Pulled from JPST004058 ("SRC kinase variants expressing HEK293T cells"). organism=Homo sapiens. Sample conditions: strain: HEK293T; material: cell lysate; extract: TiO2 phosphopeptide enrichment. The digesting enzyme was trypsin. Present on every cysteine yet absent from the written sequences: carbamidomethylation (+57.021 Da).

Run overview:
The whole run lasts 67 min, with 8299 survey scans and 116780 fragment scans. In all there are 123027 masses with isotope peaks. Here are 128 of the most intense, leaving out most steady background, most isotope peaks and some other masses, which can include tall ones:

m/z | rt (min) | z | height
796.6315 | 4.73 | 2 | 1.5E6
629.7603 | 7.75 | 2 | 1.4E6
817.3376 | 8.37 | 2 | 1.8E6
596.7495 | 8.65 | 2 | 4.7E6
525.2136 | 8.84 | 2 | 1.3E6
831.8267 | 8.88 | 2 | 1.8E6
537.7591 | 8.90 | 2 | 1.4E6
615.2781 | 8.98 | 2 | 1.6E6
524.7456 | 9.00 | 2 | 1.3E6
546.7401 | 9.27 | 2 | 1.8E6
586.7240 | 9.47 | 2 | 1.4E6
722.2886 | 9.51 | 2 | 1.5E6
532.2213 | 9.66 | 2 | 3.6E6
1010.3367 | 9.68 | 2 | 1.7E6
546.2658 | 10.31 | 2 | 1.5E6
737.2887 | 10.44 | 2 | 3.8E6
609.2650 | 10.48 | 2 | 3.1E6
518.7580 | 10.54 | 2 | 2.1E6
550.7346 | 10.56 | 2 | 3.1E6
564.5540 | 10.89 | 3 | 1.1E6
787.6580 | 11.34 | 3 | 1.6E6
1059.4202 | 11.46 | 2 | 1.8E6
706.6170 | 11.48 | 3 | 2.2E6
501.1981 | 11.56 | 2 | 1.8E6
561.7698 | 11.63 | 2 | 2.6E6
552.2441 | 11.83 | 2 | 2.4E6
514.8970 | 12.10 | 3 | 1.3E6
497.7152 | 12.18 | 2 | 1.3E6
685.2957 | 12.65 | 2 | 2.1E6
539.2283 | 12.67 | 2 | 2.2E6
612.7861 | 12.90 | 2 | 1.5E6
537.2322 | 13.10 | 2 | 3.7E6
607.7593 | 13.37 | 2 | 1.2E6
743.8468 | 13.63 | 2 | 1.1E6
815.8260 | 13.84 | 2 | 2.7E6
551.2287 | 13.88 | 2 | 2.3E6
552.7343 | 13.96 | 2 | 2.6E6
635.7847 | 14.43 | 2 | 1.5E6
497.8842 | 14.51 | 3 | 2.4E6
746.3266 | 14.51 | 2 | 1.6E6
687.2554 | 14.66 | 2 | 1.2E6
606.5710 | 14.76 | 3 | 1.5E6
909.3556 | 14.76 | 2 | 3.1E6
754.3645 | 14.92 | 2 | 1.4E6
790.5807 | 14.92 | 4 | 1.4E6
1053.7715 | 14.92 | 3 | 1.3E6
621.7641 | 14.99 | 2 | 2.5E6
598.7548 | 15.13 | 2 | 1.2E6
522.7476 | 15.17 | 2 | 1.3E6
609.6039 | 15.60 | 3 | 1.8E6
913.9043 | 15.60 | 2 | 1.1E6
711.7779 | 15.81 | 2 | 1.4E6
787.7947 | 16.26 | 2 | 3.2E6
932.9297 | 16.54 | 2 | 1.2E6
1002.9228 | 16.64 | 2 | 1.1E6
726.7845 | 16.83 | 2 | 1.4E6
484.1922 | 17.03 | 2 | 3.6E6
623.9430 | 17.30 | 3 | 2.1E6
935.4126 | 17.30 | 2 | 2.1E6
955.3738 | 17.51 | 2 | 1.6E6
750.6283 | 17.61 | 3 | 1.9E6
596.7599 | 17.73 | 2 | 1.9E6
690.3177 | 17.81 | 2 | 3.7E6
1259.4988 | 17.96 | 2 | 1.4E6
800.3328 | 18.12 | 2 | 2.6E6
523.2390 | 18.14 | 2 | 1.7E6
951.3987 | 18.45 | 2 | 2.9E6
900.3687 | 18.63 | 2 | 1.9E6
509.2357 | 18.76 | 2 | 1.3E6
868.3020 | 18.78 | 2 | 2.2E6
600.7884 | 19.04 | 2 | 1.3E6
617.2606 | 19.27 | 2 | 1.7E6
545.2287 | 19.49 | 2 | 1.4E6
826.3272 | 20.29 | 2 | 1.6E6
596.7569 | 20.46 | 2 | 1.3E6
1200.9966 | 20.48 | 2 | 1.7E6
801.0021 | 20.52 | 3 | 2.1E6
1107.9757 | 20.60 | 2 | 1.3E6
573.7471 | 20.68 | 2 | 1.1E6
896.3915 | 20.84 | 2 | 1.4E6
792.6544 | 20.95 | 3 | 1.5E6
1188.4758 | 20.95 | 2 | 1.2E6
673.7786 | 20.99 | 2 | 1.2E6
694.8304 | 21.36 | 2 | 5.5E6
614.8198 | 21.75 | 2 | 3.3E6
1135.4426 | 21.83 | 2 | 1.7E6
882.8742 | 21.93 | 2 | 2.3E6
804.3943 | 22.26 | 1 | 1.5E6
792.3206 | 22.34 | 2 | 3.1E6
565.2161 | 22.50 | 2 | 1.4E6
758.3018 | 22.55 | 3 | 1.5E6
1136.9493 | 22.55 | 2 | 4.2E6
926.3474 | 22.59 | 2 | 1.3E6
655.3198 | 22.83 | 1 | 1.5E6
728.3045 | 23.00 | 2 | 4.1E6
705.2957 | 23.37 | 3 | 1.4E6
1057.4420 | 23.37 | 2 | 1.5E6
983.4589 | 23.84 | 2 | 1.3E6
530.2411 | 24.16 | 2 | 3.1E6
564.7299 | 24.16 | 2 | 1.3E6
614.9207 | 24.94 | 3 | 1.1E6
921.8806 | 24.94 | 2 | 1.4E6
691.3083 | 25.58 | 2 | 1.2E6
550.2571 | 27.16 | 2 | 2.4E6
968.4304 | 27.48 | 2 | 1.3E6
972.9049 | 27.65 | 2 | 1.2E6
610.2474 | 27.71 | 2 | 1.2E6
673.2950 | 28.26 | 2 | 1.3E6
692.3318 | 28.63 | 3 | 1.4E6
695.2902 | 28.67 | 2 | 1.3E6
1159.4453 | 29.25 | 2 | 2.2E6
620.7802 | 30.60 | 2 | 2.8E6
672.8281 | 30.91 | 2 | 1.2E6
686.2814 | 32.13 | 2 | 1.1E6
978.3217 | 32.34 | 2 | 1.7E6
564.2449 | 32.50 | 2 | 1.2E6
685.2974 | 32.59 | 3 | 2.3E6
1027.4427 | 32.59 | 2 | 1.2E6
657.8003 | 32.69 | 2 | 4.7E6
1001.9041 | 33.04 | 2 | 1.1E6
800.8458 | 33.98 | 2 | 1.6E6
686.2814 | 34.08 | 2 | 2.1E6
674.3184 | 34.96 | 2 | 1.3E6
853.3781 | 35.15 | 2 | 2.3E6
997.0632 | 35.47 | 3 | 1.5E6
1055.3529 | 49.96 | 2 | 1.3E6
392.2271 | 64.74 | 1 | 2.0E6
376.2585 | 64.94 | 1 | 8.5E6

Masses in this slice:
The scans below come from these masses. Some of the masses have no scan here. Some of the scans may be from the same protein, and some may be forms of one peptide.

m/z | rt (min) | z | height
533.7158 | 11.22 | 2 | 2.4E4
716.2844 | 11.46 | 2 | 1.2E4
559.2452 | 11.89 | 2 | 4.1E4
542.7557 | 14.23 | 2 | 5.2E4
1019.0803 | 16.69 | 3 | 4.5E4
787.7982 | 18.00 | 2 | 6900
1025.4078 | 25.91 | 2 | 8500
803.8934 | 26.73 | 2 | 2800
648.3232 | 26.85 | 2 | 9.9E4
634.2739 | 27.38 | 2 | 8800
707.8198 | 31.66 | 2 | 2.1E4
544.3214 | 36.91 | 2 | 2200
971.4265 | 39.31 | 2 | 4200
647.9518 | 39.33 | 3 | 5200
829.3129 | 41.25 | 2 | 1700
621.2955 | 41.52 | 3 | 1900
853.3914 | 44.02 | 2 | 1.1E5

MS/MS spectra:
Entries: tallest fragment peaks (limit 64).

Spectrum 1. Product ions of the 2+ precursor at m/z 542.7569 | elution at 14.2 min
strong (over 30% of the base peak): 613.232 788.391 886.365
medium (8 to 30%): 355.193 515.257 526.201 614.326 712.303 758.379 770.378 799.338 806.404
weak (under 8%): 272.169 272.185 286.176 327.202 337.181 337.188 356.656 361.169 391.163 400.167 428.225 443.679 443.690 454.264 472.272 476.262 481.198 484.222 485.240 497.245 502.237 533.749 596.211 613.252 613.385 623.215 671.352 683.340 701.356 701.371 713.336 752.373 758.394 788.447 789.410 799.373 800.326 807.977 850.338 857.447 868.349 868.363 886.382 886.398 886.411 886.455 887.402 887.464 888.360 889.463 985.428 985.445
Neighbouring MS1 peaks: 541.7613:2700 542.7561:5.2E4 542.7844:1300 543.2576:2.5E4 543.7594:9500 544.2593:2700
Assigned peaks: 272.17 is y_2, 286.18 is b_3, 355.19 is b_4-18, 356.66 is y_6(2+), 361.17 is internal SSVS, 391.16 is y_7-18(2+), 400.17 is y_7(2+), 428.23 is y_4-98, 443.69 is y_8(2+), 454.26 is b_5-18, 472.27 is b_5, 484.22 is y_9-18(2+), 515.26 is y_5-98, 526.20 is y_4, 533.75 is prec-18(2+), 596.21 is y_5-17, 613.23 is y_5, 614.33 is y_6-98, 701.36 is y_7-98, 712.30 is y_6, 788.39 is y_8-98, 799.34 is y_7, 868.36 is y_8-18, 886.37 is y_8, 887.46 is y_9-98, 985.43 is y_9
Putative IDs:
1. VVSSVSSS(ph)PR (highly likely)
2. VVSSVSS(ph)SPR (less likely)
The peaks do not settle the modification site.
From: Lysine-specific demethylase 5A (KDM5A, P29375)

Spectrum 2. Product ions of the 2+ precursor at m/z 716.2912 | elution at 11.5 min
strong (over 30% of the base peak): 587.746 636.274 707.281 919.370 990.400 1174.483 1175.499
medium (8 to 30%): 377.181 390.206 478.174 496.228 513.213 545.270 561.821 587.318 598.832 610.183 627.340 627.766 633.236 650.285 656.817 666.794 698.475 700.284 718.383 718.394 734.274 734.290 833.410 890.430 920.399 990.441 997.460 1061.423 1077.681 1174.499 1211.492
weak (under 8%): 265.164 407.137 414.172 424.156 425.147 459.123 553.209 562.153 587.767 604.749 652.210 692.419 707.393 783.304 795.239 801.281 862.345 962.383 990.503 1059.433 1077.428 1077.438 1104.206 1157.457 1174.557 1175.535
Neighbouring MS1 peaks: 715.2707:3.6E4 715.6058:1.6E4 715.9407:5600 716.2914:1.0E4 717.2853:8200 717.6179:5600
Assigned peaks: 390.21 is y_3, 459.12 is internal Y(ph)SQ, 513.21 is b_5, 587.75 is y_10(2+), 627.77 is y_11-17(2+), 633.24 is y_4, 636.27 is y_11(2+), 707.28 is prec-18(2+), 734.29 is y_5, 862.35 is y_6, 919.37 is y_7, 990.40 is y_8, 1059.43 is y_9-18, 1077.44 is y_9, 1157.46 is y_10-17, 1174.48 is y_10
Putative IDs:
1. CPPSAGQTY(ph)SQR (almost certain)
From: Sacsin (SACS, Q9NZJ4)

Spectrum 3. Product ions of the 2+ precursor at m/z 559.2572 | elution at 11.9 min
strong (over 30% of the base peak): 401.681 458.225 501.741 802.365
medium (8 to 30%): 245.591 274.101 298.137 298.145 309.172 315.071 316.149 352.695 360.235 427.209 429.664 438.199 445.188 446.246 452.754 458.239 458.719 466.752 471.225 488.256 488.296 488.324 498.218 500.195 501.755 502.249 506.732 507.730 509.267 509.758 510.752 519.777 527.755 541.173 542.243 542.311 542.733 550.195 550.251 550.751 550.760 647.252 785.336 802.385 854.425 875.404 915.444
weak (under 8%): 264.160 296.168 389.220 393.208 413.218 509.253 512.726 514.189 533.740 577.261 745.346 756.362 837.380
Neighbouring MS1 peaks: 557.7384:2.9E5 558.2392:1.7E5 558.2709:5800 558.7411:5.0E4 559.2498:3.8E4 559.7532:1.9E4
Assigned peaks: 298.14 is b_3-18, 315.07 is internal Y(ph)A, 316.15 is b_3, 360.24 is y_3, 401.68 is y_6(2+), 458.23 is y_7(2+), 488.30 is y_4, 501.74 is y_8(2+), 541.17 is b_4-18, 542.31 is y_5-17, 550.25 is prec-18(2+), 550.75 is prec-18(2+) iso1, 785.34 is y_6-17, 802.37 is y_6, 915.44 is y_7
Putative IDs:
1. DSLY(ph)AQGKR (almost certain)
From: Large ribosomal subunit protein eL42 (RPL36A, P83881)

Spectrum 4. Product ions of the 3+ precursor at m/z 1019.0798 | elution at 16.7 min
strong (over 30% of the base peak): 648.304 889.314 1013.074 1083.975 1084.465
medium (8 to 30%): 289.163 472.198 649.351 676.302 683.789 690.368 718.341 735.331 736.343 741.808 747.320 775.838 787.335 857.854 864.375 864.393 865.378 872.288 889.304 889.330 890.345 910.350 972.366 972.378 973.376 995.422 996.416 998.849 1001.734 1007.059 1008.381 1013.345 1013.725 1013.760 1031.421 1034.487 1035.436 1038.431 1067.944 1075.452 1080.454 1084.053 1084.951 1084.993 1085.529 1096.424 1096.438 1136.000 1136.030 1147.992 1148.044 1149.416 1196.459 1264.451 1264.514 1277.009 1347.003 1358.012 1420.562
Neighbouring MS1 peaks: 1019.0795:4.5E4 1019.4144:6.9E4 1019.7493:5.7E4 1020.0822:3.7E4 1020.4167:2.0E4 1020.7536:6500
Assigned peaks: 289.16 is y_3, 648.30 is y_7, 735.33 is y_8, 747.32 is y_14(2+), 775.84 is y_15(2+), 864.38 is y_9, 872.29 is b_7-17, 889.30 is b_7, 995.42 is y_10, 1013.07 is prec-18(3+), 1035.44 is y_19(2+), 1075.45 is y_20-17(2+), 1083.98 is y_20(2+), 1147.99 is y_21(2+), 1149.42 is b_9, 1420.56 is y_25(2+)
Putative IDs:
1. QSSY(ph)SQQPYNNQGQQQNMESSGSQGGR (more likely than not)
From: TATA-binding protein-associated factor 2N (TAF15, Q92804), if the peptide is right

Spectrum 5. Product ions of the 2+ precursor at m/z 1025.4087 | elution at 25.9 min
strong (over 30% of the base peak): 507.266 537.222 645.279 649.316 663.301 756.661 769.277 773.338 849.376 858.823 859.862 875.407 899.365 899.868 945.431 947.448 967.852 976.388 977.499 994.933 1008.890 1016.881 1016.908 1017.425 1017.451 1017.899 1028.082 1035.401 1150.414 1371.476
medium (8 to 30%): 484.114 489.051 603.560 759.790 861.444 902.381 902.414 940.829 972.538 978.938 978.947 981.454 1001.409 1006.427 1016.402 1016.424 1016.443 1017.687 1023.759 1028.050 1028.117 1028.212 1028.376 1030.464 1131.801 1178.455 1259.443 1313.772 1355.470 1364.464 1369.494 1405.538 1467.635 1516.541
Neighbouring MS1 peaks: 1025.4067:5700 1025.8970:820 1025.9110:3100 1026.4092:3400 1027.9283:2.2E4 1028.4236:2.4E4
Assigned peaks: 645.28 is y_5, 663.30 is b_6, 773.34 is y_6, 902.38 is y_7, 1016.40 is prec-18(2+), 1016.42 is y_8, 1369.49 is y_10-18, 1405.54 is b_11
Putative IDs:
1. VADFTEQY(ph)NEQY(ph)GAVR (highly likely)
From: RNA-binding protein 4B (RBM4B, Q9BQ04)

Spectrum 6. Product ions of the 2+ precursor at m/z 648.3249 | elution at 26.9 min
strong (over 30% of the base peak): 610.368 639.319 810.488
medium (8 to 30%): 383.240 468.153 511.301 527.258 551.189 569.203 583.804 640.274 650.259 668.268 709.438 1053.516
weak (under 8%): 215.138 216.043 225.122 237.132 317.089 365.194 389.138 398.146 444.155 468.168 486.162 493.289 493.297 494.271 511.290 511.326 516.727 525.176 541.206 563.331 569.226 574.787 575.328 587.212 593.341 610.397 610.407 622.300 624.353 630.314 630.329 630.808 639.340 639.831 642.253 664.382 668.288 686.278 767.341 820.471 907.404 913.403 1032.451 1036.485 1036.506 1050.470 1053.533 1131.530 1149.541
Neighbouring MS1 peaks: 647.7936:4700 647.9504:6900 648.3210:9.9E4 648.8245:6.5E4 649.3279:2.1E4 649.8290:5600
Assigned peaks: 215.14 is a_2, 216.04 is Imm-Y(ph), 225.12 is b_2-18, 365.19 is internal VQH, 383.24 is y_3, 444.16 is internal Y(ph)TV, 468.15 is b_3-18, 486.16 is b_3, 493.29 is y_4-18, 494.27 is y_4-17, 511.30 is y_4, 516.73 is b_8-18(2+), 527.26 is y_8(2+), 569.20 is b_4-18, 583.80 is y_9(2+), 587.21 is b_4, 593.34 is y_5-17, 610.37 is y_5, 639.32 is prec-18(2+), 668.27 is b_5-18, 686.28 is b_5, 709.44 is y_6, 767.34 is b_6-18, 810.49 is y_7, 913.40 is b_7, 1032.45 is b_8-18, 1036.49 is y_8-17, 1050.47 is b_8, 1053.52 is y_8, 1131.53 is b_9-18, 1149.54 is b_9
Putative IDs:
1. ELY(ph)TVVQHVK (almost certain)
From: Wings apart-like protein homolog (WAPL, Q7Z5K2)

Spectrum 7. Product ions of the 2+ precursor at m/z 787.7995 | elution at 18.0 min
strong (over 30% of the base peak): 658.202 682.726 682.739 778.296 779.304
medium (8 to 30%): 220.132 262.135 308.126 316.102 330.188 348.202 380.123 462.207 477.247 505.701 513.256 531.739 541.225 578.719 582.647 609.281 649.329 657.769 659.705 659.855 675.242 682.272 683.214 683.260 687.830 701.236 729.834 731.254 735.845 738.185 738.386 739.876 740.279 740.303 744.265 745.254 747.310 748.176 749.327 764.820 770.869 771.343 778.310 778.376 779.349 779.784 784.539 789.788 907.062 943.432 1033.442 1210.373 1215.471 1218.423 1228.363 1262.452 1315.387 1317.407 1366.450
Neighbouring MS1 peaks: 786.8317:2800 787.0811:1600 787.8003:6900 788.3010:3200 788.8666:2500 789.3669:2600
Assigned peaks: 330.19 is b_3-18, 348.20 is b_3, 477.25 is b_4, 658.20 is b_9(2+), 682.73 is y_9(2+), 778.30 is y_5, 779.30 is b_6-18, 1210.37 is y_8-17, 1315.39 is b_9
Putative IDs:
1. PIHECCY(ph)CDIK (highly likely)
From: Sacsin (SACS, Q9NZJ4)

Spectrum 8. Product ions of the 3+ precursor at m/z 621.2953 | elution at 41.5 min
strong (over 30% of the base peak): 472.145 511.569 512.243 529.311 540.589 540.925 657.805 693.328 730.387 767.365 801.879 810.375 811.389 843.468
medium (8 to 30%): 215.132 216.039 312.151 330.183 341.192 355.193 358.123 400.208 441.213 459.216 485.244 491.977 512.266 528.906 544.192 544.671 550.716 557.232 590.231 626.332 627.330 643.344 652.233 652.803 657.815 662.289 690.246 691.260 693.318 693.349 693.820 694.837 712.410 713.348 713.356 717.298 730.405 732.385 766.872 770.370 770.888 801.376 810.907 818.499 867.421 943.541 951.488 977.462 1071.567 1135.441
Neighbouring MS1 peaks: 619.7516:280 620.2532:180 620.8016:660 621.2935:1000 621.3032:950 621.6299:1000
Assigned peaks: 312.15 is b_3-18, 459.22 is b_4-18, 472.15 is internal Y(ph)EV, 529.31 is y_4, 540.59 is y_13(3+), 540.93 is y_13(3+) iso1, 626.33 is y_5-17, 643.34 is y_5, 657.81 is y_10(2+), 693.33 is y_11(2+), 713.36 is y_6-17, 730.39 is y_6, 766.87 is y_12(2+), 801.38 is y_13-18(2+), 801.88 is y_13-17(2+), 810.38 is y_13(2+), 843.47 is y_7, 1071.57 is y_9
Putative IDs:
1. EISFAY(ph)EVLSNPEKR (almost certain)
From: DnaJ homolog subfamily A member 2 (DNAJA2, O60884)

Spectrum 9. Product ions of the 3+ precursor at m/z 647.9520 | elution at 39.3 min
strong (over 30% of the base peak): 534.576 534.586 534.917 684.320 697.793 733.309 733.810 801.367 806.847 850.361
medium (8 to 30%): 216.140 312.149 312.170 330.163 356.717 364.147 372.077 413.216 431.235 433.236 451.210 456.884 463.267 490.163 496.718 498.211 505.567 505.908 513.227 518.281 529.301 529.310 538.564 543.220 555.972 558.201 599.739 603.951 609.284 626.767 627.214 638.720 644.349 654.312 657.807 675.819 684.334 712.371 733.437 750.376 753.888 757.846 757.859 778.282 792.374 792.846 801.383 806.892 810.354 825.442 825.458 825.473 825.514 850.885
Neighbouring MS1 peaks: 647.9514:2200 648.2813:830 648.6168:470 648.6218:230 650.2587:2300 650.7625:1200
Compared with scan 8, the neutral mass is about 79.97 Da heavier. The peaks in common include that scan's y_4. Shifted by that mass, divided by the ion's charge: scan 8's y_6 to 810.35, y_10(2+) to 697.79, y_11(2+) to 733.31, y_12(2+) to 806.85, y_13(2+) to 850.36.
Assigned peaks: 330.16 is b_3, 529.31 is y_4, 684.32 is y_11-98(2+), 697.79 is y_10(2+), 712.37 is y_6-98, 733.31 is y_11(2+), 733.81 is y_11(2+) iso1, 757.86 is y_12-98(2+), 801.37 is y_13-98(2+), 806.85 is y_12(2+), 810.35 is y_6, 825.46 is y_7-98, 850.36 is y_13(2+)
Putative IDs:
1. EISFAY(ph)EVLS(ph)NPEKR (almost certain)
From: DnaJ homolog subfamily A member 2 (DNAJA2, O60884)

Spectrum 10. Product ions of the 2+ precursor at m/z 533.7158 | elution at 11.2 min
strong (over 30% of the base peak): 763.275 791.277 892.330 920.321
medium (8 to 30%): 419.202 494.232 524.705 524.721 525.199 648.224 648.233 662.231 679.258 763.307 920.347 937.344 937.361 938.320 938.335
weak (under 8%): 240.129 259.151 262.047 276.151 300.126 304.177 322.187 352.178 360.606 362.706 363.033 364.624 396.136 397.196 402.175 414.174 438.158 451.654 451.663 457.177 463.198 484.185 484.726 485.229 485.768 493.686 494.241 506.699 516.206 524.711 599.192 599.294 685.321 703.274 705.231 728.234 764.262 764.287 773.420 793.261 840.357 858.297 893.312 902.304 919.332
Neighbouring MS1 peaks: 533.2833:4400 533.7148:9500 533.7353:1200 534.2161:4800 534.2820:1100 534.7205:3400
Assigned peaks: 276.15 is y_2, 304.18 is b_2, 396.14 is b_5(2+), 402.18 is b_3-17, 419.20 is b_3, 451.65 is b_6-18(2+), 451.66 is y_6-17(2+), 484.73 is prec-98(2+), 485.23 is prec-98(2+) iso1, 524.71 is prec-18(2+), 525.20 is prec-17(2+), 648.22 is y_4, 662.23 is b_4, 763.28 is a_5, 791.28 is b_5, 902.30 is b_6-18, 920.32 is b_6
Putative IDs:
1. FRDY(ph)EEK (highly likely)
From: Protein Hook homolog 1 (HOOK1, Q9UJC3)

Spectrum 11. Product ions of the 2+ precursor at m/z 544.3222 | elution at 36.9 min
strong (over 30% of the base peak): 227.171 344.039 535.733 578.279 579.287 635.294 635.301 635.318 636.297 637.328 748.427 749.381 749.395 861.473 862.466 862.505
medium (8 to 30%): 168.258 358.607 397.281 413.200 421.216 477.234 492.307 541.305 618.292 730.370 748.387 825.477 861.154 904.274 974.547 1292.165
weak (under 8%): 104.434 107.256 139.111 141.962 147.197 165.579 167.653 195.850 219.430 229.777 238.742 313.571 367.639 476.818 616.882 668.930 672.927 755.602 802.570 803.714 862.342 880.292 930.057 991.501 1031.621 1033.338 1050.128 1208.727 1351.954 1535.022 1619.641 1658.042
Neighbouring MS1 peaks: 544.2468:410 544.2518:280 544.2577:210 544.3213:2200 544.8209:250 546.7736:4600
Assigned peaks: 397.28 is b_4, 477.23 is y_5, 578.28 is y_6, 730.37 is y_8-18, 748.39 is y_8, 861.47 is y_9, 974.55 is y_10
Putative IDs:
1. LLLGLTSADGK (more likely than not)
From: C-myc promoter-binding protein (DENND4A, Q7Z401), if the peptide is right

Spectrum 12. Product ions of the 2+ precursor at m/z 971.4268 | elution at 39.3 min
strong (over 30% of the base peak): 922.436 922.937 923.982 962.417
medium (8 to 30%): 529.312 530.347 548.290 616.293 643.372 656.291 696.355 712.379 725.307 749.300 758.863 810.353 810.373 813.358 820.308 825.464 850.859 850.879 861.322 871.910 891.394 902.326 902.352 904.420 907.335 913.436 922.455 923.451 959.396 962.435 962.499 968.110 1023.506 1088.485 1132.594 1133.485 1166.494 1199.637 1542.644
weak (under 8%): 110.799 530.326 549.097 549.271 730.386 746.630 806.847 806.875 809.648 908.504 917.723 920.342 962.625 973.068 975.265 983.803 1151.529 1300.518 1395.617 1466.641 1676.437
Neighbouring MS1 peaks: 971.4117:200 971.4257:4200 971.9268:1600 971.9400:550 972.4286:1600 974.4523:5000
Same neutral mass as scan 9, in a different charge state and at about the same time. Shared peaks include that scan's y_4, y_6 and y_12(2+).
Assigned peaks: 529.31 is y_4, 712.38 is y_6-98, 806.85 is y_12(2+), 810.35 is y_6, 825.46 is y_7-98, 902.33 is b_7-18, 920.34 is b_7, 922.44 is prec-98(2+), 922.94 is prec-98(2+) iso1, 923.45 is y_7, 962.42 is prec-18(2+), 1151.53 is y_9
Putative IDs:
1. EISFAY(ph)EVLS(ph)NPEKR (highly likely)
From: DnaJ homolog subfamily A member 2 (DNAJA2, O60884)

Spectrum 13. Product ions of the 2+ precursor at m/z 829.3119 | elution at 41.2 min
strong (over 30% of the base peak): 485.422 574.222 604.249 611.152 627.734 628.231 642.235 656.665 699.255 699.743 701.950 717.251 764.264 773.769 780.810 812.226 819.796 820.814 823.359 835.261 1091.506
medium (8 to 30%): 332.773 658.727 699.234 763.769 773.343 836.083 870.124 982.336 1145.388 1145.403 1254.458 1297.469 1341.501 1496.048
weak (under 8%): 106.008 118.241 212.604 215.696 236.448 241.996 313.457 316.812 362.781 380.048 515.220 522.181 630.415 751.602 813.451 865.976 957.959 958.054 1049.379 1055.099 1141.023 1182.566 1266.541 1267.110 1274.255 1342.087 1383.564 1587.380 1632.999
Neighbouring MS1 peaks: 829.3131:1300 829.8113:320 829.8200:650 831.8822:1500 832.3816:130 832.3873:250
Assigned peaks: 574.22 is b_5-18, 611.15 is internal HDDY(ph), 699.26 is b_10(2+), 717.25 is y_10(2+), 763.77 is b_11(2+), 820.81 is prec-17(2+), 823.36 is y_6, 835.26 is b_6, 982.34 is b_7, 1145.40 is b_8
Putative IDs:
1. (pyro)-QLHDDY(ph)FYHDEL (highly likely)
From: Reticulocalbin-2 (RCN2, Q14257)

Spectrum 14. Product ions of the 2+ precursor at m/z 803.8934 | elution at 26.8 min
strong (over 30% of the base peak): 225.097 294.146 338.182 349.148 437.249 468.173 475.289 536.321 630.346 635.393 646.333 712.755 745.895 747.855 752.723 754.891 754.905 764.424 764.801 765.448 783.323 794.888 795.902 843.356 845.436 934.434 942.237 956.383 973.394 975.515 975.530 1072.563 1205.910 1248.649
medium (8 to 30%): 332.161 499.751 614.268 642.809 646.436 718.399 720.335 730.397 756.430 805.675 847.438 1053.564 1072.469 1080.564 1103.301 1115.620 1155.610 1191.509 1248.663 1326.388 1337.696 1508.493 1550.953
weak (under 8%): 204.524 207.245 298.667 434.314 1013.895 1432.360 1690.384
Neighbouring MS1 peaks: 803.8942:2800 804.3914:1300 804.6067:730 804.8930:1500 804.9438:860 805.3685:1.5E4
Assigned peaks: 338.18 is b_3, 437.25 is b_4, 536.32 is b_5, 630.35 is y_6-98, 635.39 is b_6, 754.91 is prec-98(2+), 764.42 is b_7, 794.89 is prec-18(2+), 843.36 is y_7, 1072.56 is y_10-98
Putative IDs:
1. ISHVVVEDTVVS(ph)DK (more likely than not)
2. ISHVVVEDT(ph)VVSDK (less likely)
The peaks do not settle the modification site.
From: Wings apart-like protein homolog (WAPL, Q7Z5K2)

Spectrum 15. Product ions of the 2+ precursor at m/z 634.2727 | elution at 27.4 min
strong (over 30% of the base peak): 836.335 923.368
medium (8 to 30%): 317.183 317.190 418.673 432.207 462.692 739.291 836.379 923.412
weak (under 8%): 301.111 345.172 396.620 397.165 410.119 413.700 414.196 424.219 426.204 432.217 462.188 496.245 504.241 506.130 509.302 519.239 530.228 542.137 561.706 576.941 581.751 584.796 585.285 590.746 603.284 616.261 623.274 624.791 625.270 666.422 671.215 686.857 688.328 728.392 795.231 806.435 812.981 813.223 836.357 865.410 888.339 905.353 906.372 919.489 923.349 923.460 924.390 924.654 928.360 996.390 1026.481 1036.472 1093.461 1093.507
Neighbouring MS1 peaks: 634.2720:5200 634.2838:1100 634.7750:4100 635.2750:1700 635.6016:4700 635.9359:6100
Assigned peaks: 317.18 is a_4, 345.17 is b_4, 414.20 is b_5-18, 418.67 is y_6(2+), 432.21 is b_5, 462.19 is y_7(2+), 496.25 is y_4, 581.75 is y_10-18(2+), 585.29 is prec-98(2+), 590.75 is y_10(2+), 625.27 is prec-18(2+), 739.29 is y_5, 836.34 is y_6, 905.35 is y_7-18, 923.37 is y_7, 1093.46 is y_9
Putative IDs:
1. SSGISPY(ph)FSSR (almost certain)
From: Zinc finger protein GLI2 (GLI2, P10070)

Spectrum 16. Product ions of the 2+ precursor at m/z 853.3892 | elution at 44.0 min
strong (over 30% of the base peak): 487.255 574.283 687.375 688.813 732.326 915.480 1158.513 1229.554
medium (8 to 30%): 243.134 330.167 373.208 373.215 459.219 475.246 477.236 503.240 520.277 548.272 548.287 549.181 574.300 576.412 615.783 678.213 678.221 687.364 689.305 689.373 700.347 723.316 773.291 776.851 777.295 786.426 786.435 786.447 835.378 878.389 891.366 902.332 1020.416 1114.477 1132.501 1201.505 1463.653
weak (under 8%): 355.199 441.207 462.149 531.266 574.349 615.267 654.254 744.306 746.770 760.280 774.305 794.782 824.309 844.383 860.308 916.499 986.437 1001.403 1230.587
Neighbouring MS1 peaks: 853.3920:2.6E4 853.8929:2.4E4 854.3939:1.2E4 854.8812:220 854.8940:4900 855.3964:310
Against scan 8, this peptide measures about 156.10 Da lighter. Shifted by that mass: scan 8's y_4 to 373.21 (y_3 here), y_5 to 487.26 (y_4 here), y_6 to 574.28 (y_5 here), y_7 to 687.36 (y_6 here), y_9 to 915.48 (y_8 here).
Assigned peaks: 243.13 is b_2, 330.17 is b_3, 355.20 is y_3-18, 373.21 is y_3, 459.22 is b_4-18, 477.24 is b_4, 487.26 is y_4, 520.28 is a_5, 548.27 is b_5, 574.28 is y_5, 615.27 is y_10(2+), 687.36 is y_6, 688.81 is y_11(2+), 723.32 is y_12-18(2+), 732.33 is y_12(2+), 773.29 is b_6-18, 786.44 is y_7, 844.38 is prec-18(2+), 902.33 is b_7-18, 915.48 is y_8, 1001.40 is b_8-18, 1114.48 is b_9-18, 1132.50 is b_9, 1158.51 is y_9, 1201.51 is b_10-18, 1229.55 is y_10, 1463.65 is y_12
Putative IDs:
1. EISFAY(ph)EVLSNPEK (almost certain)
From: DnaJ homolog subfamily A member 2 (DNAJA2, O60884)

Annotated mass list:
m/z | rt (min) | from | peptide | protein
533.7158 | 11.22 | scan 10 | FRDY(ph)EEK | HOOK1
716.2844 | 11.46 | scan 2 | CPPSAGQTY(ph)SQR | SACS
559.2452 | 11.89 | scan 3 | DSLY(ph)AQGKR | RPL36A
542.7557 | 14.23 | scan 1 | VVSSVSSS(ph)PR (site uncertain) | KDM5A
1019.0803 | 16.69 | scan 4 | QSSY(ph)SQQPYNNQGQQQNMESSGSQGGR (uncertain) | TAF15, if the peptide is right
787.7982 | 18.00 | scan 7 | PIHECCY(ph)CDIK | SACS
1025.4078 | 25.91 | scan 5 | VADFTEQY(ph)NEQY(ph)GAVR | RBM4B
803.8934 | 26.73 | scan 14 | ISHVVVEDTVVS(ph)DK (site uncertain) | WAPL
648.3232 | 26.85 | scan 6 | ELY(ph)TVVQHVK | WAPL
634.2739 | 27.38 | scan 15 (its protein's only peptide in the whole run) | SSGISPY(ph)FSSR | GLI2 (rests on one peptide)
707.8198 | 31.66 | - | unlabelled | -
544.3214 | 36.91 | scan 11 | LLLGLTSADGK (uncertain) | DENND4A, if the peptide is right
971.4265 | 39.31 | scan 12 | EISFAY(ph)EVLS(ph)NPEKR | DNAJA2
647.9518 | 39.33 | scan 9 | EISFAY(ph)EVLS(ph)NPEKR | DNAJA2
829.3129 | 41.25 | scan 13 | (pyro)-QLHDDY(ph)FYHDEL | RCN2
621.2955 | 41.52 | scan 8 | EISFAY(ph)EVLSNPEKR | DNAJA2
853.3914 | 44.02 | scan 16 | EISFAY(ph)EVLSNPEK | DNAJA2

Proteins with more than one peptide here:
- Scans 2 and 7: 2 peptides of Sacsin (SACS, Q9NZJ4). These scans cover residues 1394-1404 and 4420-4431 of its 4579 residues.
- Scans 6 and 14: 2 peptides of Wings apart-like protein homolog (WAPL, Q7Z5K2). These scans cover residues 119-132 and 631-640 of its 1190 residues.
- Scans 8, 9, 12 and 16: 2 peptides of DnaJ homolog subfamily A member 2 (DNAJA2, O60884). These scans cover residues 49-63 of its 412 residues.